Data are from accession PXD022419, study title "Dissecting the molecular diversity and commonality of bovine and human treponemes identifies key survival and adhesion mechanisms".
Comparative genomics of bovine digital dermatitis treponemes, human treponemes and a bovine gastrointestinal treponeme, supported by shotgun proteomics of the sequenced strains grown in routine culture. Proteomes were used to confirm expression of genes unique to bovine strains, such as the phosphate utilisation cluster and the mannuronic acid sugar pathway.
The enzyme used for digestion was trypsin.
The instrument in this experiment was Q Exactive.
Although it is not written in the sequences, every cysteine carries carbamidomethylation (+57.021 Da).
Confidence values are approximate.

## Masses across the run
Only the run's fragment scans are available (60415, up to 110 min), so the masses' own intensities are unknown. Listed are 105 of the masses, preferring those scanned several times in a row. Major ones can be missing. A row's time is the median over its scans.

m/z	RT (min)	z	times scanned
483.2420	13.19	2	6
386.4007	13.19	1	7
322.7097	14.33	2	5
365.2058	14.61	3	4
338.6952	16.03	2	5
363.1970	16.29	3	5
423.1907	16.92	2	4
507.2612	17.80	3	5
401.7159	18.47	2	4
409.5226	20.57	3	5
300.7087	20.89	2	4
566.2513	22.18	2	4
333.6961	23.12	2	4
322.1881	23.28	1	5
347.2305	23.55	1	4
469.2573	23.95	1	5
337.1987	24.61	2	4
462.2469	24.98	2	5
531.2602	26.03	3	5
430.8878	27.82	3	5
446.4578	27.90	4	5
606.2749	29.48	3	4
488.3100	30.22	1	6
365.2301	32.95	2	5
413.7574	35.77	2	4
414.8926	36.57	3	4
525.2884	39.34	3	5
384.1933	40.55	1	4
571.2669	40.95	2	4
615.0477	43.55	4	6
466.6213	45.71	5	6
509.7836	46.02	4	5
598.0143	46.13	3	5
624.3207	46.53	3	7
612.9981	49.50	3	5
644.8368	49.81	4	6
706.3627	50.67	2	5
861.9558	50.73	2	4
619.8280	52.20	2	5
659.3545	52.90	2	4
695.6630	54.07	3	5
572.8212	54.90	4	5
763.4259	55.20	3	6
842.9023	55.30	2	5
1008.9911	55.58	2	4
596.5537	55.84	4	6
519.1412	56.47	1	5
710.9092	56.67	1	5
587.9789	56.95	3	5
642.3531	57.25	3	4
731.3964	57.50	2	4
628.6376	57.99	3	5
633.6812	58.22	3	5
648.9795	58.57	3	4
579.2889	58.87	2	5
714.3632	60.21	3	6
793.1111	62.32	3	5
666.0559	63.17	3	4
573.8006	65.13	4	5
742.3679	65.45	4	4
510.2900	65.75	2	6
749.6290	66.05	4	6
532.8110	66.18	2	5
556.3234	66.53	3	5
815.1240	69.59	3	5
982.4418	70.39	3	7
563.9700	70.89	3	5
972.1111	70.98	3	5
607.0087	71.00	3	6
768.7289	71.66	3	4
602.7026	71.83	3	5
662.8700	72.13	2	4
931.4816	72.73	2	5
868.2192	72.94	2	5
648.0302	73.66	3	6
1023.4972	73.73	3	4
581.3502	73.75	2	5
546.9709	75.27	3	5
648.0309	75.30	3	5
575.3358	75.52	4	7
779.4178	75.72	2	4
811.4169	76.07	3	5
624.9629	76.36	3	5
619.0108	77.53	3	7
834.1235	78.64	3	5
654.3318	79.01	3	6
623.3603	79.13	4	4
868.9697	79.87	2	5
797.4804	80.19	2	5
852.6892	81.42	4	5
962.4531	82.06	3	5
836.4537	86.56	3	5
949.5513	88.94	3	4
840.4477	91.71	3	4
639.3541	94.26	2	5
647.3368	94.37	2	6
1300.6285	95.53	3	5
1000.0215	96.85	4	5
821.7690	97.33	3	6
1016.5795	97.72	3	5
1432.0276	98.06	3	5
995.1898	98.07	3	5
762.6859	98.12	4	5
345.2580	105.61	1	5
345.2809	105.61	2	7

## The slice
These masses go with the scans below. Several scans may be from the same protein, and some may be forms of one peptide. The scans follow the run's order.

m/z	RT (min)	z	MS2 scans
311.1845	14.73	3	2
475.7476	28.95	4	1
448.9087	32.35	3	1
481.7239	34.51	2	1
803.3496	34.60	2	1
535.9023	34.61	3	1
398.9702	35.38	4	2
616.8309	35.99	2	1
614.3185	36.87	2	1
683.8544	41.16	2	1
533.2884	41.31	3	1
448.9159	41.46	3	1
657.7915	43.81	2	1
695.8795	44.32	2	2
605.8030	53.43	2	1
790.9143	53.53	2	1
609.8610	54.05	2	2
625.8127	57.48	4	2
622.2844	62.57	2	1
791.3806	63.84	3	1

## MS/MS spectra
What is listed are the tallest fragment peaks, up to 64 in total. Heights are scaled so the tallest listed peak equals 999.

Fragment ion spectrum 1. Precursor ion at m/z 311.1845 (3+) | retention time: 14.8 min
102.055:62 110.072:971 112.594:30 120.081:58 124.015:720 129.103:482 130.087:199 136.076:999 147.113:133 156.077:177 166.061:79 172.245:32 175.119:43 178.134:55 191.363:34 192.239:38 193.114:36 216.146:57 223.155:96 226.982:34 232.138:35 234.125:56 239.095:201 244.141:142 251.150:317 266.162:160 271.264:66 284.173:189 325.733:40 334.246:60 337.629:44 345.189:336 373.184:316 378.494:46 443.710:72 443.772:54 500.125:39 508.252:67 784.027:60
Interpretation: KKYDLHK
Estimated confidence: leaning, 75%
Other possibilities: none found
Source protein: Selenate reductase (FUT82_13445, A0AAE6IV61, Treponema phagedenis), if the peptide is right
Identified fragments:
H immonium 110.072
b2++ 129.103
y1-NH3 130.087
Y immonium 136.076
y1 147.113
internal LH-CO 223.155
internal LH 251.150
y2-H2O 266.162
y2 284.173

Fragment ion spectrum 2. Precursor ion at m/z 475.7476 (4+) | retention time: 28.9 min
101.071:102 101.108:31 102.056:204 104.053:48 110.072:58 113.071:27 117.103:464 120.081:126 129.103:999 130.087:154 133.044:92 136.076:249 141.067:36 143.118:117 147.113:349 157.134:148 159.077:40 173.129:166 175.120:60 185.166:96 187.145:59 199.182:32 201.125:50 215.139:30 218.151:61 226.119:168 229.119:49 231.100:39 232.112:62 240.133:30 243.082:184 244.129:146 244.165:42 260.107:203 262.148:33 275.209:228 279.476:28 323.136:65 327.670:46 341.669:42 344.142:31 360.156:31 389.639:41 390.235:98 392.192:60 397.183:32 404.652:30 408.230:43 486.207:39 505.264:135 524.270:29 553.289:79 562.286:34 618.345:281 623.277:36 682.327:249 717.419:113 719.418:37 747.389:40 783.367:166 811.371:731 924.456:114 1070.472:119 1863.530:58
Interpretation: VCPNRANEELVLDDKK
Estimated confidence: confident, 99%
Other possibilities: none found
Source protein: Selenate reductase (FUT82_13445, A0AAE6IV61, Treponema phagedenis)
Identified fragments:
K immonium 101.108
E immonium 102.056
y1-H2O 129.103
y1-NH3 130.087
C(cam) immonium 133.044
y1 147.113
a2 232.112
y4-H2O++ 244.129
b2 260.107
y2 275.209
y3 390.235
y4 505.264
internal PNRAN 553.289
y5 618.345
internal PNRANE 682.327
y6 717.419
b9 1070.472

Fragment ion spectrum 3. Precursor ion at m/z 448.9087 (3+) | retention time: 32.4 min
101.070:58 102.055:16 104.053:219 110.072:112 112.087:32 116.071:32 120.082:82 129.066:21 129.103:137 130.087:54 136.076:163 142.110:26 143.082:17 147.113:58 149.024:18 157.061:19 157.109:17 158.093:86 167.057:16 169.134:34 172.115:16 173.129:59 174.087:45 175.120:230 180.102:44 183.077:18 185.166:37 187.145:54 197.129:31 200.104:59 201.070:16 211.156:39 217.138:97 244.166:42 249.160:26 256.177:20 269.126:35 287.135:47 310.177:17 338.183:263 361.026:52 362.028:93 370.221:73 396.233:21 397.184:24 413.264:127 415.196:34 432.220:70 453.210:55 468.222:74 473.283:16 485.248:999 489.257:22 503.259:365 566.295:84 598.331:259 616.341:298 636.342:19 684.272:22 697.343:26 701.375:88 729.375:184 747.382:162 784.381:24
Interpretation: RVNDIMIAQER
Estimated confidence: confident, 99%
Other possibilities: none found
Source protein: Tetratricopeptide repeat protein (FUT82_06530, A0A0B7GV15, Treponema phagedenis)
Identified fragments:
Q immonium 101.070
E immonium 102.055
M immonium 104.053
R-NH3 immonium 112.087
y1-H2O 157.109
y1-NH3 158.093
y1 175.120
internal AQ 200.104
b2 256.177
y2-NH3 287.135
b3 370.221
y3-NH3 415.196
y3 432.220
b4-NH3 468.222
b4 485.248
y4 503.259
b5 598.331
y5 616.341
a6 701.375
b6 729.375
y6 747.382

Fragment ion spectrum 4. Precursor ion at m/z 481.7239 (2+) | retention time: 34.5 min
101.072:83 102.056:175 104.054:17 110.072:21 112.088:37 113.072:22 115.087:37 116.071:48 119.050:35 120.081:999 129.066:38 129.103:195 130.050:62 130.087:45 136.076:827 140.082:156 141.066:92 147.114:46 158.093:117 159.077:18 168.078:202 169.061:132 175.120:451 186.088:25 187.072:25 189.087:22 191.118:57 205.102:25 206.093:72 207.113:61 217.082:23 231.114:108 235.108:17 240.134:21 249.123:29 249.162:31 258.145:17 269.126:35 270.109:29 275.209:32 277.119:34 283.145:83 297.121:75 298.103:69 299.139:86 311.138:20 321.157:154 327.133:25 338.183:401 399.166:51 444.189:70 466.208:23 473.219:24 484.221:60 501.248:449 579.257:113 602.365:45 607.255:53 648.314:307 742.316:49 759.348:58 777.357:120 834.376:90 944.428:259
Interpretation: QGEFYYR
Estimated confidence: confident, 99%
Other possibilities: none found
Source protein: Selenate reductase (FUT82_13445, A0AAE6IV61, Treponema phagedenis)
Identified fragments:
a1 101.072
E immonium 102.056
R-NH3 immonium 112.088
F immonium 120.081
Y immonium 136.076
a2 158.093
internal GE-CO 159.077
b2-H2O 168.078
b2-NH3 169.061
y1 175.120
b2 186.088
internal GE 187.072
internal EF-CO 249.123
internal EF 277.119
internal FY-CO 283.145
b3-H2O 297.121
b3-NH3 298.103
internal YY-CO 299.139
internal FY 311.138
y2-NH3 321.157
internal YY 327.133
y2 338.183
b4-H2O 444.189
y3-NH3 484.221
y3 501.248
b5-H2O 607.255
y4 648.314
y5-H2O 759.348
y5 777.357
y6 834.376

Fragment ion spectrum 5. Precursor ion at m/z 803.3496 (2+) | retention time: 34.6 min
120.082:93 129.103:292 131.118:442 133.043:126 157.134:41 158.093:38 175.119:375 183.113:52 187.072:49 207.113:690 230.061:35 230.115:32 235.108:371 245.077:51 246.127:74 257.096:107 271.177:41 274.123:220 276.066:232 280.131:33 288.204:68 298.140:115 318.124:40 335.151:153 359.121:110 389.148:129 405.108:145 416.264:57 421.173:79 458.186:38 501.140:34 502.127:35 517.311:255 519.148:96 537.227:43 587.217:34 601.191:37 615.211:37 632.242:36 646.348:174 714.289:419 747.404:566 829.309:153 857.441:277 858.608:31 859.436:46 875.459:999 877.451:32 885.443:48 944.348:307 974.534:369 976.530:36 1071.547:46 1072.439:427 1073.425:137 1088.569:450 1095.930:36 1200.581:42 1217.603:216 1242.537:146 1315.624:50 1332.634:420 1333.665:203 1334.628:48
Interpretation: SFEGIKDDSYECR
Estimated confidence: confident, 99%
Other possibilities: none found
Source protein: Selenate reductase (FUT82_13445, A0AAE6IV61, Treponema phagedenis)
Identified fragments:
F immonium 120.082
C(cam) immonium 133.043
y1-NH3 158.093
y1 175.119
a2 207.113
b2 235.108
y2-NH3 318.124
y2 335.151
b4 421.173
y5 714.289
y6 829.309
y7 944.348
y8 1072.439
y10 1242.537
Probably co-isolated: LCDENVQTETQLR (2+), giving b2 274.123, y2 288.204, b3 389.148, y3 416.264, y4 517.311, y5 646.348, y6 747.404, y7 875.459, y8 974.534, y9 1088.569, y11 1332.634

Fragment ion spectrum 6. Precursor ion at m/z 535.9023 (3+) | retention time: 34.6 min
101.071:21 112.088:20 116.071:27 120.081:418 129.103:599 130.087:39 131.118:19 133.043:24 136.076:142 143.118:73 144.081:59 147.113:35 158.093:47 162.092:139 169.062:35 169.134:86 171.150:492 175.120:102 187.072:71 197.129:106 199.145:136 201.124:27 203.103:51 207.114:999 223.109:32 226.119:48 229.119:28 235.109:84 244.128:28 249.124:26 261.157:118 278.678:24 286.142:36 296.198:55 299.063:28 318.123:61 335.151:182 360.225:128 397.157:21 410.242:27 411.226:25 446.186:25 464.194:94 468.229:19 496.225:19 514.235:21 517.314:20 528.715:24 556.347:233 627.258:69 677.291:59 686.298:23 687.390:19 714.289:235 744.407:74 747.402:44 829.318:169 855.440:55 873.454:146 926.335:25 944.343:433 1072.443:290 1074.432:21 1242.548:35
The same neutral mass as scan 5, in a different charge state and at about the same time. The peaks in common include scan 5's b2, y1, y2, y5, y6, y7, y8 and y10.
Interpretation: SFEGIKDDSYECR
Estimated confidence: confident, 99%
Other possibilities: none found
Source protein: Selenate reductase (FUT82_13445, A0AAE6IV61, Treponema phagedenis)
Identified fragments:
R-NH3 immonium 112.088
F immonium 120.081
C(cam) immonium 133.043
Y immonium 136.076
y1-NH3 158.093
internal EG-H2O 169.062
y1 175.120
internal EG 187.072
a2 207.114
b2 235.109
internal KD 244.128
y2-NH3 318.123
y2 335.151
y3-H2O 446.186
y3 464.194
y4 627.258
y11-H2O++ 677.291
y11++ 686.298
y5 714.289
y6 829.318
y7-H2O 926.335
y7 944.343
y8 1072.443
y10 1242.548
Probably co-isolated: VVEGMPVVNK (2+), giving y1 147.113, b2 199.145, y2 261.157, y3 360.225, y5 556.347, y6 687.390, y7 744.407, y8 873.454

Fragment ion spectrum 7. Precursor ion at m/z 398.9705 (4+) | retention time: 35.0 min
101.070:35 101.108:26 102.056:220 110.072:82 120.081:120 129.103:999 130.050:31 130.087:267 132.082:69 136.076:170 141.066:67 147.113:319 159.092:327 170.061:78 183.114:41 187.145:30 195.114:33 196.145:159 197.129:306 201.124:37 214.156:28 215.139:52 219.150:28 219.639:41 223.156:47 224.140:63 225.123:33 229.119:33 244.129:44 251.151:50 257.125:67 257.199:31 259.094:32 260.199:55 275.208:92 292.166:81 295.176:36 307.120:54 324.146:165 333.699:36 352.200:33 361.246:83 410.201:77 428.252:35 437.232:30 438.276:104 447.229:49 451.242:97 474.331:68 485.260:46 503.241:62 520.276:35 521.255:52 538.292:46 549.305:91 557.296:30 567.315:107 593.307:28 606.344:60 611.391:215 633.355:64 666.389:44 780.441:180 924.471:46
Interpretation: QLADKLEEVEYKK
Estimated confidence: confident, 99%
Other possibilities: none found
Source protein: Selenate reductase (FUT82_13445, A0AAE6IV61, Treponema phagedenis)
Identified fragments:
a1 101.070
K immonium 101.108
E immonium 102.056
y1-H2O 129.103
y1-NH3 130.087
Y immonium 136.076
y1 147.113
a2 214.156
y3++ 219.639
b2-H2O 224.140
b2-NH3 225.123
y2-H2O 257.199
y2 275.208
b3-H2O 295.176
y5++ 333.699
b4-H2O 410.201
internal LADK 428.252
y3 438.276
y11+++ 451.242
internal VEYK 520.276
b5-H2O 538.292
y4-H2O 549.305
y4 567.315
y5 666.389
y7 924.471

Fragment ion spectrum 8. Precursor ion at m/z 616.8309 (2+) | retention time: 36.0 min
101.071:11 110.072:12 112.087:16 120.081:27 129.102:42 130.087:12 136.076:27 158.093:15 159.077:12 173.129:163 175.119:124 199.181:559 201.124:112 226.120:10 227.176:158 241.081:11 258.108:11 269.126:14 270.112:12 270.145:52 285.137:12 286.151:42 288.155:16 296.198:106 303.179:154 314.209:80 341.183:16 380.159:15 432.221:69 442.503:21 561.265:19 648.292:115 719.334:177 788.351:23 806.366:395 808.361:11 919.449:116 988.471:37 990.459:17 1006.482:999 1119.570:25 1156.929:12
Interpretation: IISLSASEEQR
Estimated confidence: confident, 99%
Other possibilities: none found
Source protein: Tetratricopeptide repeat protein (FUT82_06530, A0A0B7GV15, Treponema phagedenis)
Identified fragments:
Q immonium 101.071
R-NH3 immonium 112.087
y1-NH3 158.093
internal SA 159.077
internal IS-CO 173.129
y1 175.119
a2 199.181
internal IS 201.124
b2 227.176
internal EQ 258.108
internal SLS-H2O 270.145
y2-NH3 286.151
internal SLS 288.155
b3-H2O 296.198
y2 303.179
b3 314.209
y3 432.221
y4 561.265
y5 648.292
y6 719.334
y7-H2O 788.351
y7 806.366
y8 919.449
y9-H2O 988.471
y9 1006.482
y10 1119.570

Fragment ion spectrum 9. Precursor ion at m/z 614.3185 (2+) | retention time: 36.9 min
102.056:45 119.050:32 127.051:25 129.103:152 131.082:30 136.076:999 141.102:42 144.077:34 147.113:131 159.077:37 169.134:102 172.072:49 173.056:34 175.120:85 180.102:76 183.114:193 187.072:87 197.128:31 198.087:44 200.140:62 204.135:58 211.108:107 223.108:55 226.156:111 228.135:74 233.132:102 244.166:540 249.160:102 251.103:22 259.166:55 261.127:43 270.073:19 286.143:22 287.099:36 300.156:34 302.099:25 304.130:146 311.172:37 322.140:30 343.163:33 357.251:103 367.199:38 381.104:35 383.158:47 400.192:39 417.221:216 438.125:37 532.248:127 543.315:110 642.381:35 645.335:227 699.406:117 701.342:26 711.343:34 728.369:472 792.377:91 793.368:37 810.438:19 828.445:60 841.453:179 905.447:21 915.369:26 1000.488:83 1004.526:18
Interpretation: LNGDEGVGELPK
Estimated confidence: confident, 99%
Other possibilities: none found
Source protein: Selenate reductase (FUT82_13445, A0AAE6IV61, Treponema phagedenis)
Identified fragments:
E immonium 102.056
y1-H2O 129.103
y1 147.113
a2 200.140
b2-NH3 211.108
y2-H2O 226.156
b2 228.135
y2 244.166
internal EGV 286.143
internal NGD 287.099
internal GEL 300.156
internal GDE 302.099
internal EGVG 343.163
y3 357.251
b4-NH3 383.158
y5 543.315
y6 642.381
y7 699.406
y8-H2O 810.438
y8 828.445
Probably co-isolated: ASYIM[Oxidation]LDNQR (2+), giving b2 159.077, y1 175.120, b3 322.140, y3 417.221, y4 532.248, y5 645.335

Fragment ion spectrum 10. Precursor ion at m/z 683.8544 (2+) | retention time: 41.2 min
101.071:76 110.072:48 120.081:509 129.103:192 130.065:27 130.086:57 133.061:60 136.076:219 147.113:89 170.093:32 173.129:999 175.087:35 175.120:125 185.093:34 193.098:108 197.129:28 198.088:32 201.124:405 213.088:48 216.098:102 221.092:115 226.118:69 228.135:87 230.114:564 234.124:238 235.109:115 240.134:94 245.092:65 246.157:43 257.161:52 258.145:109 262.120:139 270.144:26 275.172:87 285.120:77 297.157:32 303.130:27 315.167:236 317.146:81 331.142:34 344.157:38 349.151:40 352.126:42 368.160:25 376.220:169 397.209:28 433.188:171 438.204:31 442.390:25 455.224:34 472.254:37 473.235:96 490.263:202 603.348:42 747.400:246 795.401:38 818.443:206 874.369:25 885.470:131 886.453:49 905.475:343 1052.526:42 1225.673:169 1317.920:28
Interpretation: SLNFSAGSINTQK
Estimated confidence: confident, 99%
Other possibilities: none found
Source protein: Tetratricopeptide repeat protein (FUT82_06530, A0A0B7GV15, Treponema phagedenis)
Identified fragments:
Q immonium 101.071
F immonium 120.081
y1-H2O 129.103
y1-NH3 130.086
y1 147.113
a2 173.129
internal NT-H2O 198.088
b2 201.124
internal NT 216.098
internal LN 228.135
internal TQ 230.114
internal NF-CO 234.124
internal FS 235.109
y2-H2O 257.161
y2-NH3 258.145
internal NF 262.120
y2 275.172
b3-H2O 297.157
internal SAGS 303.130
b3 315.167
internal NFS-H2O 331.142
internal NTQ 344.157
internal NFS 349.151
y3 376.220
y4-H2O 472.254
y4-NH3 473.235
y4 490.263
y5 603.348
y7 747.400
y8 818.443
y9 905.475

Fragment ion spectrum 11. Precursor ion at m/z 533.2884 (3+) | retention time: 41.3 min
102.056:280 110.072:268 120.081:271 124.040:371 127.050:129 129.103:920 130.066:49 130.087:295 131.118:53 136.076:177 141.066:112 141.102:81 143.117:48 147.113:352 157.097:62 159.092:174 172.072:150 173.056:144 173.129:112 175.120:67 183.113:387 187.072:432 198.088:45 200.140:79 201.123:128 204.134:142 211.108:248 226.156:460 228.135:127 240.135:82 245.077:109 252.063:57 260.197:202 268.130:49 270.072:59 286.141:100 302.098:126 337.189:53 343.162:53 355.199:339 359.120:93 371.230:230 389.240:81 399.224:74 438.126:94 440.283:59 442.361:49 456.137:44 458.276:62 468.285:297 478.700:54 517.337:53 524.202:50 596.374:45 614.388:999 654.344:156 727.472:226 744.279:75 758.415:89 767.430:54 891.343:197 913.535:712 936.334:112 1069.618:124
Relative to scan 9, the neutral mass is about 370.22 Da heavier. Recurring here: that scan's b2 and y1. Shifted by that mass: that scan's y2 to 614.388 (y5 here), y3 to 727.472 (y6 here), y5 to 913.535 (y8 here), y7 to 1069.618 (y10 here).
Interpretation: LNGDEGVGELPKELK
Estimated confidence: confident, 99%
Other possibilities: none found
Source protein: Selenate reductase (FUT82_13445, A0AAE6IV61, Treponema phagedenis)
Identified fragments:
E immonium 102.056
y1-H2O 129.103
y1-NH3 130.087
y1 147.113
a2 200.140
b2-NH3 211.108
b2 228.135
y2 260.197
b3-NH3 268.130
internal EGV 286.141
internal GDE 302.098
internal PKE-H2O 337.189
internal EGVG 343.162
internal PKE 355.199
internal GDEG 359.120
y3-H2O 371.230
y3 389.240
internal VGEL 399.224
internal ELPK 468.285
y4 517.337
y5-H2O 596.374
y5 614.388
y6 727.472
y8 913.535
y10 1069.618

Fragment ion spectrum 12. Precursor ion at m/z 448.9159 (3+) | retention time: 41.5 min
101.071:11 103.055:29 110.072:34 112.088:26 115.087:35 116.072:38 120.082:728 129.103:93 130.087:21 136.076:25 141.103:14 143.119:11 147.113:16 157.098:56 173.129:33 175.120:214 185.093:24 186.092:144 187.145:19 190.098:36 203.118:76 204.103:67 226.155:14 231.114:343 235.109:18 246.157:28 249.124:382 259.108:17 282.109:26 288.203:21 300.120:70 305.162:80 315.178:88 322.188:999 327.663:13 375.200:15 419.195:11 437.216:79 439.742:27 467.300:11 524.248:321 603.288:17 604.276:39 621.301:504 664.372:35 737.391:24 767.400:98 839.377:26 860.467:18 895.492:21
Interpretation: unknown

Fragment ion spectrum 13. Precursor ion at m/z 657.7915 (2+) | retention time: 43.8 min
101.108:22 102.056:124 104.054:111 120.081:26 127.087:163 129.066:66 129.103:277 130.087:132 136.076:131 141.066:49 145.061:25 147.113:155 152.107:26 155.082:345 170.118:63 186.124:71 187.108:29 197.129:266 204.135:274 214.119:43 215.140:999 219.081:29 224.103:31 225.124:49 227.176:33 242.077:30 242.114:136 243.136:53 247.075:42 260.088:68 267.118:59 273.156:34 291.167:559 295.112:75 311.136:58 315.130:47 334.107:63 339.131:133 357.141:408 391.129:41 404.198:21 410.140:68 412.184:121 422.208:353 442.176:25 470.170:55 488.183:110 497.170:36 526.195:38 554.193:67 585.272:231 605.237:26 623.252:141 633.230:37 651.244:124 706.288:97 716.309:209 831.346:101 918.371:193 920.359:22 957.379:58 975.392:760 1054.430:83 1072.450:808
Interpretation: ELPGSDMYMSGK
Estimated confidence: confident, 99%
Other possibilities: none found
Source protein: Selenate reductase (FUT82_13445, A0AAE6IV61, Treponema phagedenis)
Identified fragments:
K immonium 101.108
a1 102.056
M immonium 104.054
internal PG-CO 127.087
y1-H2O 129.103
y1-NH3 130.087
Y immonium 136.076
internal GS 145.061
y1 147.113
internal PG 155.082
y2-H2O 186.124
y2-NH3 187.108
y2 204.135
a2 215.140
internal MS 219.081
internal PGS-H2O 224.103
b2-H2O 225.124
internal GSD-H2O 242.077
internal PGS 242.114
b2 243.136
internal DM 247.075
internal GSD 260.088
internal MY-CO 267.118
y3-H2O 273.156
y3 291.167
internal MY 295.112
internal SDM 334.107
internal PGSD 357.141
internal GSDM 391.129
y4-H2O 404.198
internal DMY 410.140
y4 422.208
internal PGSDM 488.183
internal SDMY 497.170
y5 585.272
internal PGSDMY 651.244
y6 716.309
y7 831.346
y8 918.371
y9-H2O 957.379
y9 975.392
y10-H2O 1054.430
y10 1072.450

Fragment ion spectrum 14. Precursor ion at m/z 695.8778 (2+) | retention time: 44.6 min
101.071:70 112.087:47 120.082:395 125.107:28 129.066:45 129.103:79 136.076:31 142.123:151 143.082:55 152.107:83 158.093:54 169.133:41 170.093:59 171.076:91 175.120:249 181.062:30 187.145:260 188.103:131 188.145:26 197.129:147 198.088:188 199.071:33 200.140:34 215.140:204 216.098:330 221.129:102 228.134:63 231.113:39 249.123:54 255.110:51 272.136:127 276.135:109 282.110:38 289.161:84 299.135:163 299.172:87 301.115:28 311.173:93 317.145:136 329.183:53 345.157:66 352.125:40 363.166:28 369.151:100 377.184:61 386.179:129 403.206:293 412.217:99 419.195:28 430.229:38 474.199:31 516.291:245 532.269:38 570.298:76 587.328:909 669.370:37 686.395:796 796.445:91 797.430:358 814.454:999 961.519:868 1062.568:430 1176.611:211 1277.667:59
Interpretation: LTNTFQVAINNR
Estimated confidence: confident, 99%
Other possibilities: none found
Source protein: Selenate reductase (FUT82_13445, A0AAE6IV61, Treponema phagedenis)
Identified fragments:
Q immonium 101.071
R-NH3 immonium 112.087
F immonium 120.082
y1-NH3 158.093
y1 175.120
a2 187.145
internal TN-CO 188.103
b2-H2O 197.129
internal TN-H2O 198.088
internal QV-CO 200.140
b2 215.140
internal TN 216.098
internal TF-CO 221.129
internal QV 228.134
internal TF-H2O 231.113
internal TF 249.123
y2-NH3 272.136
internal FQ 276.135
y2 289.161
internal TNT-H2O 299.135
internal QVA 299.172
b3-H2O 311.173
internal TNT 317.145
b3 329.183
internal NTF-H2O 345.157
internal NTF 363.166
internal TFQ 377.184
y3-NH3 386.179
y3 403.206
b4-H2O 412.217
b4 430.229
y4 516.291
y5-NH3 570.298
y5 587.328
y6-NH3 669.370
y6 686.395
y7-NH3 797.430
y7 814.454
y8 961.519
y9 1062.568
y10 1176.611
y11 1277.667

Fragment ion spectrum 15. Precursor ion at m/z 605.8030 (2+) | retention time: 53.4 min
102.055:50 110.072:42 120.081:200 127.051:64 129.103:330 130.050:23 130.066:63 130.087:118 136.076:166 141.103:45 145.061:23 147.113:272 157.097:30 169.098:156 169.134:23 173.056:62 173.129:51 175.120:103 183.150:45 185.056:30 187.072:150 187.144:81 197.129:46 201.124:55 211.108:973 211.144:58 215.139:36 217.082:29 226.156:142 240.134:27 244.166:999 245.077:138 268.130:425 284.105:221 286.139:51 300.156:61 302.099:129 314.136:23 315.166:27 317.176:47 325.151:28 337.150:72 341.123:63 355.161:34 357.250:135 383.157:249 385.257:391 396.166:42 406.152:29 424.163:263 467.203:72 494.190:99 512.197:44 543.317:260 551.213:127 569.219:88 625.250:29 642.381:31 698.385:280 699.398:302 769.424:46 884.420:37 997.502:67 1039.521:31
Against scan 9, this peptide measures about 17.03 Da lighter. Recurring here: scan 9's y1, y2, y3, y5, y6 and y7. Shifted by that mass: that scan's b2 to 211.108.
Interpretation: LN[Ammonia-loss]GDEGVGELPK
Estimated confidence: leaning, 75%
Other possibilities: none found
Source protein: Selenate reductase (FUT82_13445, A0AAE6IV61, Treponema phagedenis), if the peptide is right
Identified fragments:
E immonium 102.055
y1-H2O 129.103
y1-NH3 130.087
internal GD-CO 145.061
y1 147.113
internal GV 157.097
internal GD 173.056
internal LP-CO 183.150
internal EG 187.072
b2 211.108
internal LP 211.144
internal DE-CO 217.082
y2-H2O 226.156
a3 240.134
y2 244.166
internal DE 245.077
b3 268.130
internal EGV 286.139
internal GEL 300.156
internal GDE 302.099
a4 355.161
y3 357.250
b4 383.157
b5-H2O 494.190
b5 512.197
y5 543.317
b6-H2O 551.213
b6 569.219
y6 642.381
y7 699.398

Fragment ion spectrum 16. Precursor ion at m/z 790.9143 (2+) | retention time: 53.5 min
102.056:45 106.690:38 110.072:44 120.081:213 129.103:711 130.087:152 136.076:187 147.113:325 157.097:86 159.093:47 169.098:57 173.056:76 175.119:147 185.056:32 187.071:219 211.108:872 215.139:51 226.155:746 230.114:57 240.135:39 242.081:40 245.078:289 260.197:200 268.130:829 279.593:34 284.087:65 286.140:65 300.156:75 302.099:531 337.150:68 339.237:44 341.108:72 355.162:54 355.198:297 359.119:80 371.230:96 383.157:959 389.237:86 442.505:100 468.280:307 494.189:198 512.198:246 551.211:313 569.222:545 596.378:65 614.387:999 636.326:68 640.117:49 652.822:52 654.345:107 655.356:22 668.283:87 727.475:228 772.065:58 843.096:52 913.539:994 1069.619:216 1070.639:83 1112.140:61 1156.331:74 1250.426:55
Against scan 11, this peptide measures about 17.03 Da lighter. Shared peaks include scan 11's y1, y2, y3, y5, y6, y8 and y10. Moved by the same mass: that scan's b2 to 211.108.
Interpretation: LN[Ammonia-loss]GDEGVGELPKELK
Estimated confidence: leaning, 75%
Other possibilities: none found
Source protein: Selenate reductase (FUT82_13445, A0AAE6IV61, Treponema phagedenis), if the peptide is right
Identified fragments:
E immonium 102.056
y1-H2O 129.103
y1-NH3 130.087
y1 147.113
internal GV 157.097
internal GD 173.056
internal EG 187.071
b2 211.108
internal PK 226.155
a3 240.135
internal DE 245.078
y2 260.197
b3 268.130
internal GDE-H2O 284.087
internal EGV 286.140
internal GEL 300.156
internal GDE 302.099
internal LPK 339.237
a4 355.162
internal PKE 355.198
internal GDEG 359.119
y3-H2O 371.230
b4 383.157
y3 389.237
internal ELPK 468.280
b5-H2O 494.189
b5 512.198
b6-H2O 551.211
b6 569.222
y5-H2O 596.378
y5 614.387
b7 668.283
y6 727.475
y8 913.539
y10 1069.619

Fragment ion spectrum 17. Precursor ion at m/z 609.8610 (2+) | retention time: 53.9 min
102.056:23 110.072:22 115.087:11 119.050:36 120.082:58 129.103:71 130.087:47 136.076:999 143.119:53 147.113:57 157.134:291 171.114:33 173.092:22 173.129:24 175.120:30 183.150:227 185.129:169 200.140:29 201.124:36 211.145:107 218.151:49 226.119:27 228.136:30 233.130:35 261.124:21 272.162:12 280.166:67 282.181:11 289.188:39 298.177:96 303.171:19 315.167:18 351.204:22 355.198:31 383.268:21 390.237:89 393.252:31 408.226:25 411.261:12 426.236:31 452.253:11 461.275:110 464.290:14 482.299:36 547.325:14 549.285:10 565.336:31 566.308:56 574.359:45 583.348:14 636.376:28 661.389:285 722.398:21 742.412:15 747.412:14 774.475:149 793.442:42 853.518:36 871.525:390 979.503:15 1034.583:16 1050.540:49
Interpretation: ALYPLSIATAAK
Estimated confidence: confident, 99%
Other possibilities: none found
Source protein: Selenate reductase (FUT82_13445, A0AAE6IV61, Treponema phagedenis)
Identified fragments:
y1-H2O 129.103
y1-NH3 130.087
Y immonium 136.076
y1 147.113
a2 157.134
internal AT 173.092
internal PL-CO 183.150
b2 185.129
y2-H2O 200.140
y2-NH3 201.124
internal PL 211.145
y2 218.151
internal YP-CO 233.130
internal YP 261.124
y3-NH3 272.162
internal PLS-H2O 280.166
y3 289.188
internal PLS 298.177
internal ATAA 315.167
y4 390.237
internal PLSI 411.261
y5 461.275
internal PLSIA 482.299
y11-H2O++ 565.336
y6 574.359
internal PLSIAT 583.348
y7 661.389
y8 774.475
y9-H2O 853.518
y9 871.525
y10 1034.583
Probably co-isolated: AVAGEAGVPFFR (2+), giving b2 171.114, y1 175.120, y4 566.308, y6 722.398, y7 793.442, y9 979.503, y10 1050.540

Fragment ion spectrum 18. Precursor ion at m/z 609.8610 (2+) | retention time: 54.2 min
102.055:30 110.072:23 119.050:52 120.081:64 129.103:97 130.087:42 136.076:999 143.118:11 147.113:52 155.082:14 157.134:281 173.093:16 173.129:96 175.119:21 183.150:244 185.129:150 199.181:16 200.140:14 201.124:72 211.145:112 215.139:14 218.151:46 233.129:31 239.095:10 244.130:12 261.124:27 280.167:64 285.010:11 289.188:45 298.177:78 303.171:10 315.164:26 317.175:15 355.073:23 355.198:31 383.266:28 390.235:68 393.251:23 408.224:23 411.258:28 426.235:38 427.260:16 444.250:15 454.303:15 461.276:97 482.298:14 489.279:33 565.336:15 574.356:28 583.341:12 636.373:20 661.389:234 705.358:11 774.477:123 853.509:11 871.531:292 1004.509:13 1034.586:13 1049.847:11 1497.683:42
Same precursor as scan 17 and at about the same time. Shared peaks include that scan's y3, y4, y5, y6, y7, y8, y9 and y10.
Interpretation: ALYPLSIATAAK
Estimated confidence: confident, 99%
Other possibilities: none found
Source protein: Selenate reductase (FUT82_13445, A0AAE6IV61, Treponema phagedenis)
Identified fragments:
y1-H2O 129.103
y1-NH3 130.087
Y immonium 136.076
y1 147.113
internal AT-H2O 155.082
a2 157.134
internal AT 173.093
internal PL-CO 183.150
b2 185.129
y2-H2O 200.140
y2-NH3 201.124
internal PL 211.145
y2 218.151
internal YP-CO 233.129
internal ATA 244.130
internal YP 261.124
internal PLS-H2O 280.167
y3 289.188
internal PLS 298.177
internal ATAA 315.164
y4 390.235
internal PLSI 411.258
y9-H2O++ 427.260
y5-NH3 444.250
y5 461.276
internal PLSIA 482.298
y11-H2O++ 565.336
y6 574.356
y7 661.389
y8 774.477
y9-H2O 853.509
y9 871.531
y10 1034.586

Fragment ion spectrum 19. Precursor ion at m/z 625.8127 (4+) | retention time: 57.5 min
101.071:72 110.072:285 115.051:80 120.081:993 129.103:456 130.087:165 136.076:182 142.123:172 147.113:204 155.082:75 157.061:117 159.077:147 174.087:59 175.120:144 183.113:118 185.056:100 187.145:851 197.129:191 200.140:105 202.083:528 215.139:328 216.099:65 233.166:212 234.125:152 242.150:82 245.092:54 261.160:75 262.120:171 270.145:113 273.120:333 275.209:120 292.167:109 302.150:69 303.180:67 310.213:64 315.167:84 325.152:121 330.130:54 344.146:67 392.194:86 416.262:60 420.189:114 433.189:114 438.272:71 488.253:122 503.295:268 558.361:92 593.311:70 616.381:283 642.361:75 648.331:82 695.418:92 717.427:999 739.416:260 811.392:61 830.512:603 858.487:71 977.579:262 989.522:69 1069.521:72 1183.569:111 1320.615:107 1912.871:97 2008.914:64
Interpretation: ITIFNTLDDFHNSENPGFYKK
Estimated confidence: fairly confident, 90%
Other possibilities: none found
Source protein: Selenate reductase (FUT82_13445, A0AAE6IV61, Treponema phagedenis)
Identified fragments:
H immonium 110.072
F immonium 120.081
y1-H2O 129.103
y1-NH3 130.087
Y immonium 136.076
y1 147.113
a2 187.145
b2-H2O 197.129
b2 215.139
y2 275.209
internal PGF 302.150
b3-H2O 310.213
internal LDD 344.146
y3 438.272
internal PGFYK 593.311
y5 642.361
y6 739.416
y9 1069.521
y10 1183.569
y17-NH3 2008.914
Probably co-isolated: TGNFLTISIGAR (2+), giving b2 159.077, y1 175.120, b3 273.120, y3 303.180, y4 416.262, b4 420.189, y5 503.295, y6 616.381, y7 717.427, y8 830.512, y9 977.579

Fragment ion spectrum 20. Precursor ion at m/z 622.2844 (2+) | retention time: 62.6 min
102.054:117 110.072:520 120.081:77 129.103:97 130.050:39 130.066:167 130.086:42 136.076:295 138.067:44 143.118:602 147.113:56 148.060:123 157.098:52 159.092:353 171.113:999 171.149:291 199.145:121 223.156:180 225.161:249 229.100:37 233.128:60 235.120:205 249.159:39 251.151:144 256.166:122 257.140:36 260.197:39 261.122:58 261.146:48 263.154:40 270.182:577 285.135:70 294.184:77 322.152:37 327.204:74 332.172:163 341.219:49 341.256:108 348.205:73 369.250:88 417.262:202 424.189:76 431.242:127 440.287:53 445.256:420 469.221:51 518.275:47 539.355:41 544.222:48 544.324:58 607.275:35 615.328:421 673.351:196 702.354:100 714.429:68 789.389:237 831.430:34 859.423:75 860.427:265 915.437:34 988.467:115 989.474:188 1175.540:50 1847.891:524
Interpretation: IAEDMPYYIE
Estimated confidence: tentative, 60%
Other possibilities: none found
Source protein: Selenate reductase (FUT82_13445, A0AAE6IV61, Treponema phagedenis), if the peptide is right
Identified fragments:
E immonium 102.054
y1-H2O 130.050
Y immonium 136.076
y1 148.060
y2 261.146
Probably co-isolated: VAVVGLVPPHIPMWEASSPSHFK (4+), giving y1 147.113, b2 171.113, b3 270.182, y2 294.184, b4 369.250, y3 431.242, y4 518.275, b6 539.355, y5 615.328, y6 702.354, y7 789.389, y8 860.427, y9 989.474, y10 1175.540, y16 1847.891

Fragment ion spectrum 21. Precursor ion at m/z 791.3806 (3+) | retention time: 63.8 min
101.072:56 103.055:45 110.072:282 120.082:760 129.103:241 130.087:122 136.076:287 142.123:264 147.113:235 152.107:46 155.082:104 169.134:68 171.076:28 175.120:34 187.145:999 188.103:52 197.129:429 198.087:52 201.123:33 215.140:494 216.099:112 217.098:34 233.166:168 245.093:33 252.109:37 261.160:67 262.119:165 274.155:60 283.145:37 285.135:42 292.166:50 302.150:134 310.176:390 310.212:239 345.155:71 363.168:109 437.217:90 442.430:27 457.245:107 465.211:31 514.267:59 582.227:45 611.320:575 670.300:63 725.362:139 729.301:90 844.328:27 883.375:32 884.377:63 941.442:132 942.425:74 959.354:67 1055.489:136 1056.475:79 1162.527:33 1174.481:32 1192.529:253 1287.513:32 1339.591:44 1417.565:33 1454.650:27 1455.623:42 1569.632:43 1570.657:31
Compared with scan 19, this peptide measures about 128.10 Da lighter. Shared peaks include scan 19's b2 and y1. Moved by the same mass: that scan's y3 to 310.176 (y2 here), y5 to 514.267 (y4 here), y6 to 611.320 (y5 here), y10 to 1055.489 (y9 here).
Interpretation: ITIFNTLDDFHNSENPGFYK
Estimated confidence: confident, 99%
Other possibilities: none found
Source protein: Selenate reductase (FUT82_13445, A0AAE6IV61, Treponema phagedenis)
Identified fragments:
H immonium 110.072
F immonium 120.082
y1-H2O 129.103
y1-NH3 130.087
Y immonium 136.076
y1 147.113
internal PG 155.082
a2 187.145
internal NT-CO 188.103
b2-H2O 197.129
internal NT-H2O 198.087
b2 215.140
internal NT 216.099
internal IF-CO 233.166
internal HN 252.109
internal IF 261.160
internal FN 262.119
internal FH 285.135
y2-H2O 292.166
internal PGF 302.150
y2 310.176
b3-H2O 310.212
internal FNT-H2O 345.155
internal FNT 363.168
y3 457.245
internal PGFY 465.211
y4 514.267
y5 611.320
y11++ 670.300
y6 725.362
y8 941.442
y9 1055.489
y10 1192.529
y11 1339.591
y12 1454.650
y13 1569.632

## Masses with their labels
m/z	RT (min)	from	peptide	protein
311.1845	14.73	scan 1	KKYDLHK (uncertain)	Selenate reductase (A0AAE6IV61), if the peptide is right
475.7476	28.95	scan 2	VCPNRANEELVLDDKK	Selenate reductase (A0AAE6IV61)
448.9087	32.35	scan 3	RVNDIMIAQER	Tetratricopeptide repeat protein (A0A0B7GV15)
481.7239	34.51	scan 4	QGEFYYR	Selenate reductase (A0AAE6IV61)
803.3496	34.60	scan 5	SFEGIKDDSYECR	Selenate reductase (A0AAE6IV61)
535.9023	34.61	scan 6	SFEGIKDDSYECR	Selenate reductase (A0AAE6IV61)
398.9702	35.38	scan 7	QLADKLEEVEYKK	Selenate reductase (A0AAE6IV61)
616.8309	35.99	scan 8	IISLSASEEQR	Tetratricopeptide repeat protein (A0A0B7GV15)
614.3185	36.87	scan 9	LNGDEGVGELPK	Selenate reductase (A0AAE6IV61)
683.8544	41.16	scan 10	SLNFSAGSINTQK	Tetratricopeptide repeat protein (A0A0B7GV15)
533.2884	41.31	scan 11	LNGDEGVGELPKELK	Selenate reductase (A0AAE6IV61)
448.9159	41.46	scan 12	unassigned	-
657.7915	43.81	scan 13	ELPGSDMYMSGK	Selenate reductase (A0AAE6IV61)
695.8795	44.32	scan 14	LTNTFQVAINNR	Selenate reductase (A0AAE6IV61)
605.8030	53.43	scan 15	LN[Ammonia-loss]GDEGVGELPK (uncertain)	Selenate reductase (A0AAE6IV61), if the peptide is right
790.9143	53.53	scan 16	LN[Ammonia-loss]GDEGVGELPKELK (uncertain)	Selenate reductase (A0AAE6IV61), if the peptide is right
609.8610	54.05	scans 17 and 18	ALYPLSIATAAK	Selenate reductase (A0AAE6IV61)
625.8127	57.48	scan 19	ITIFNTLDDFHNSENPGFYKK	Selenate reductase (A0AAE6IV61)
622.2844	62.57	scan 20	IAEDMPYYIE (uncertain)	Selenate reductase (A0AAE6IV61), if the peptide is right
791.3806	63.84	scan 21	ITIFNTLDDFHNSENPGFYK	Selenate reductase (A0AAE6IV61)

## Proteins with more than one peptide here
- Scans 2, 4, 5, 6, 7, 9, 11, 13, 14, 17, 18, 19 and 21: 11 peptides of Selenate reductase (FUT82_13445, A0AAE6IV61, Treponema phagedenis). These scans cover residues 303-338, 388-400, 437-449, 458-473 and 503-545 of its 560 residues. Scans 1, 15, 16 and 20 may belong here too.
- Scans 3, 8 and 10: 3 peptides of Tetratricopeptide repeat protein (FUT82_06530, A0A0B7GV15, Treponema phagedenis). These scans cover residues 56-66, 119-131 and 214-224 of its 239 residues.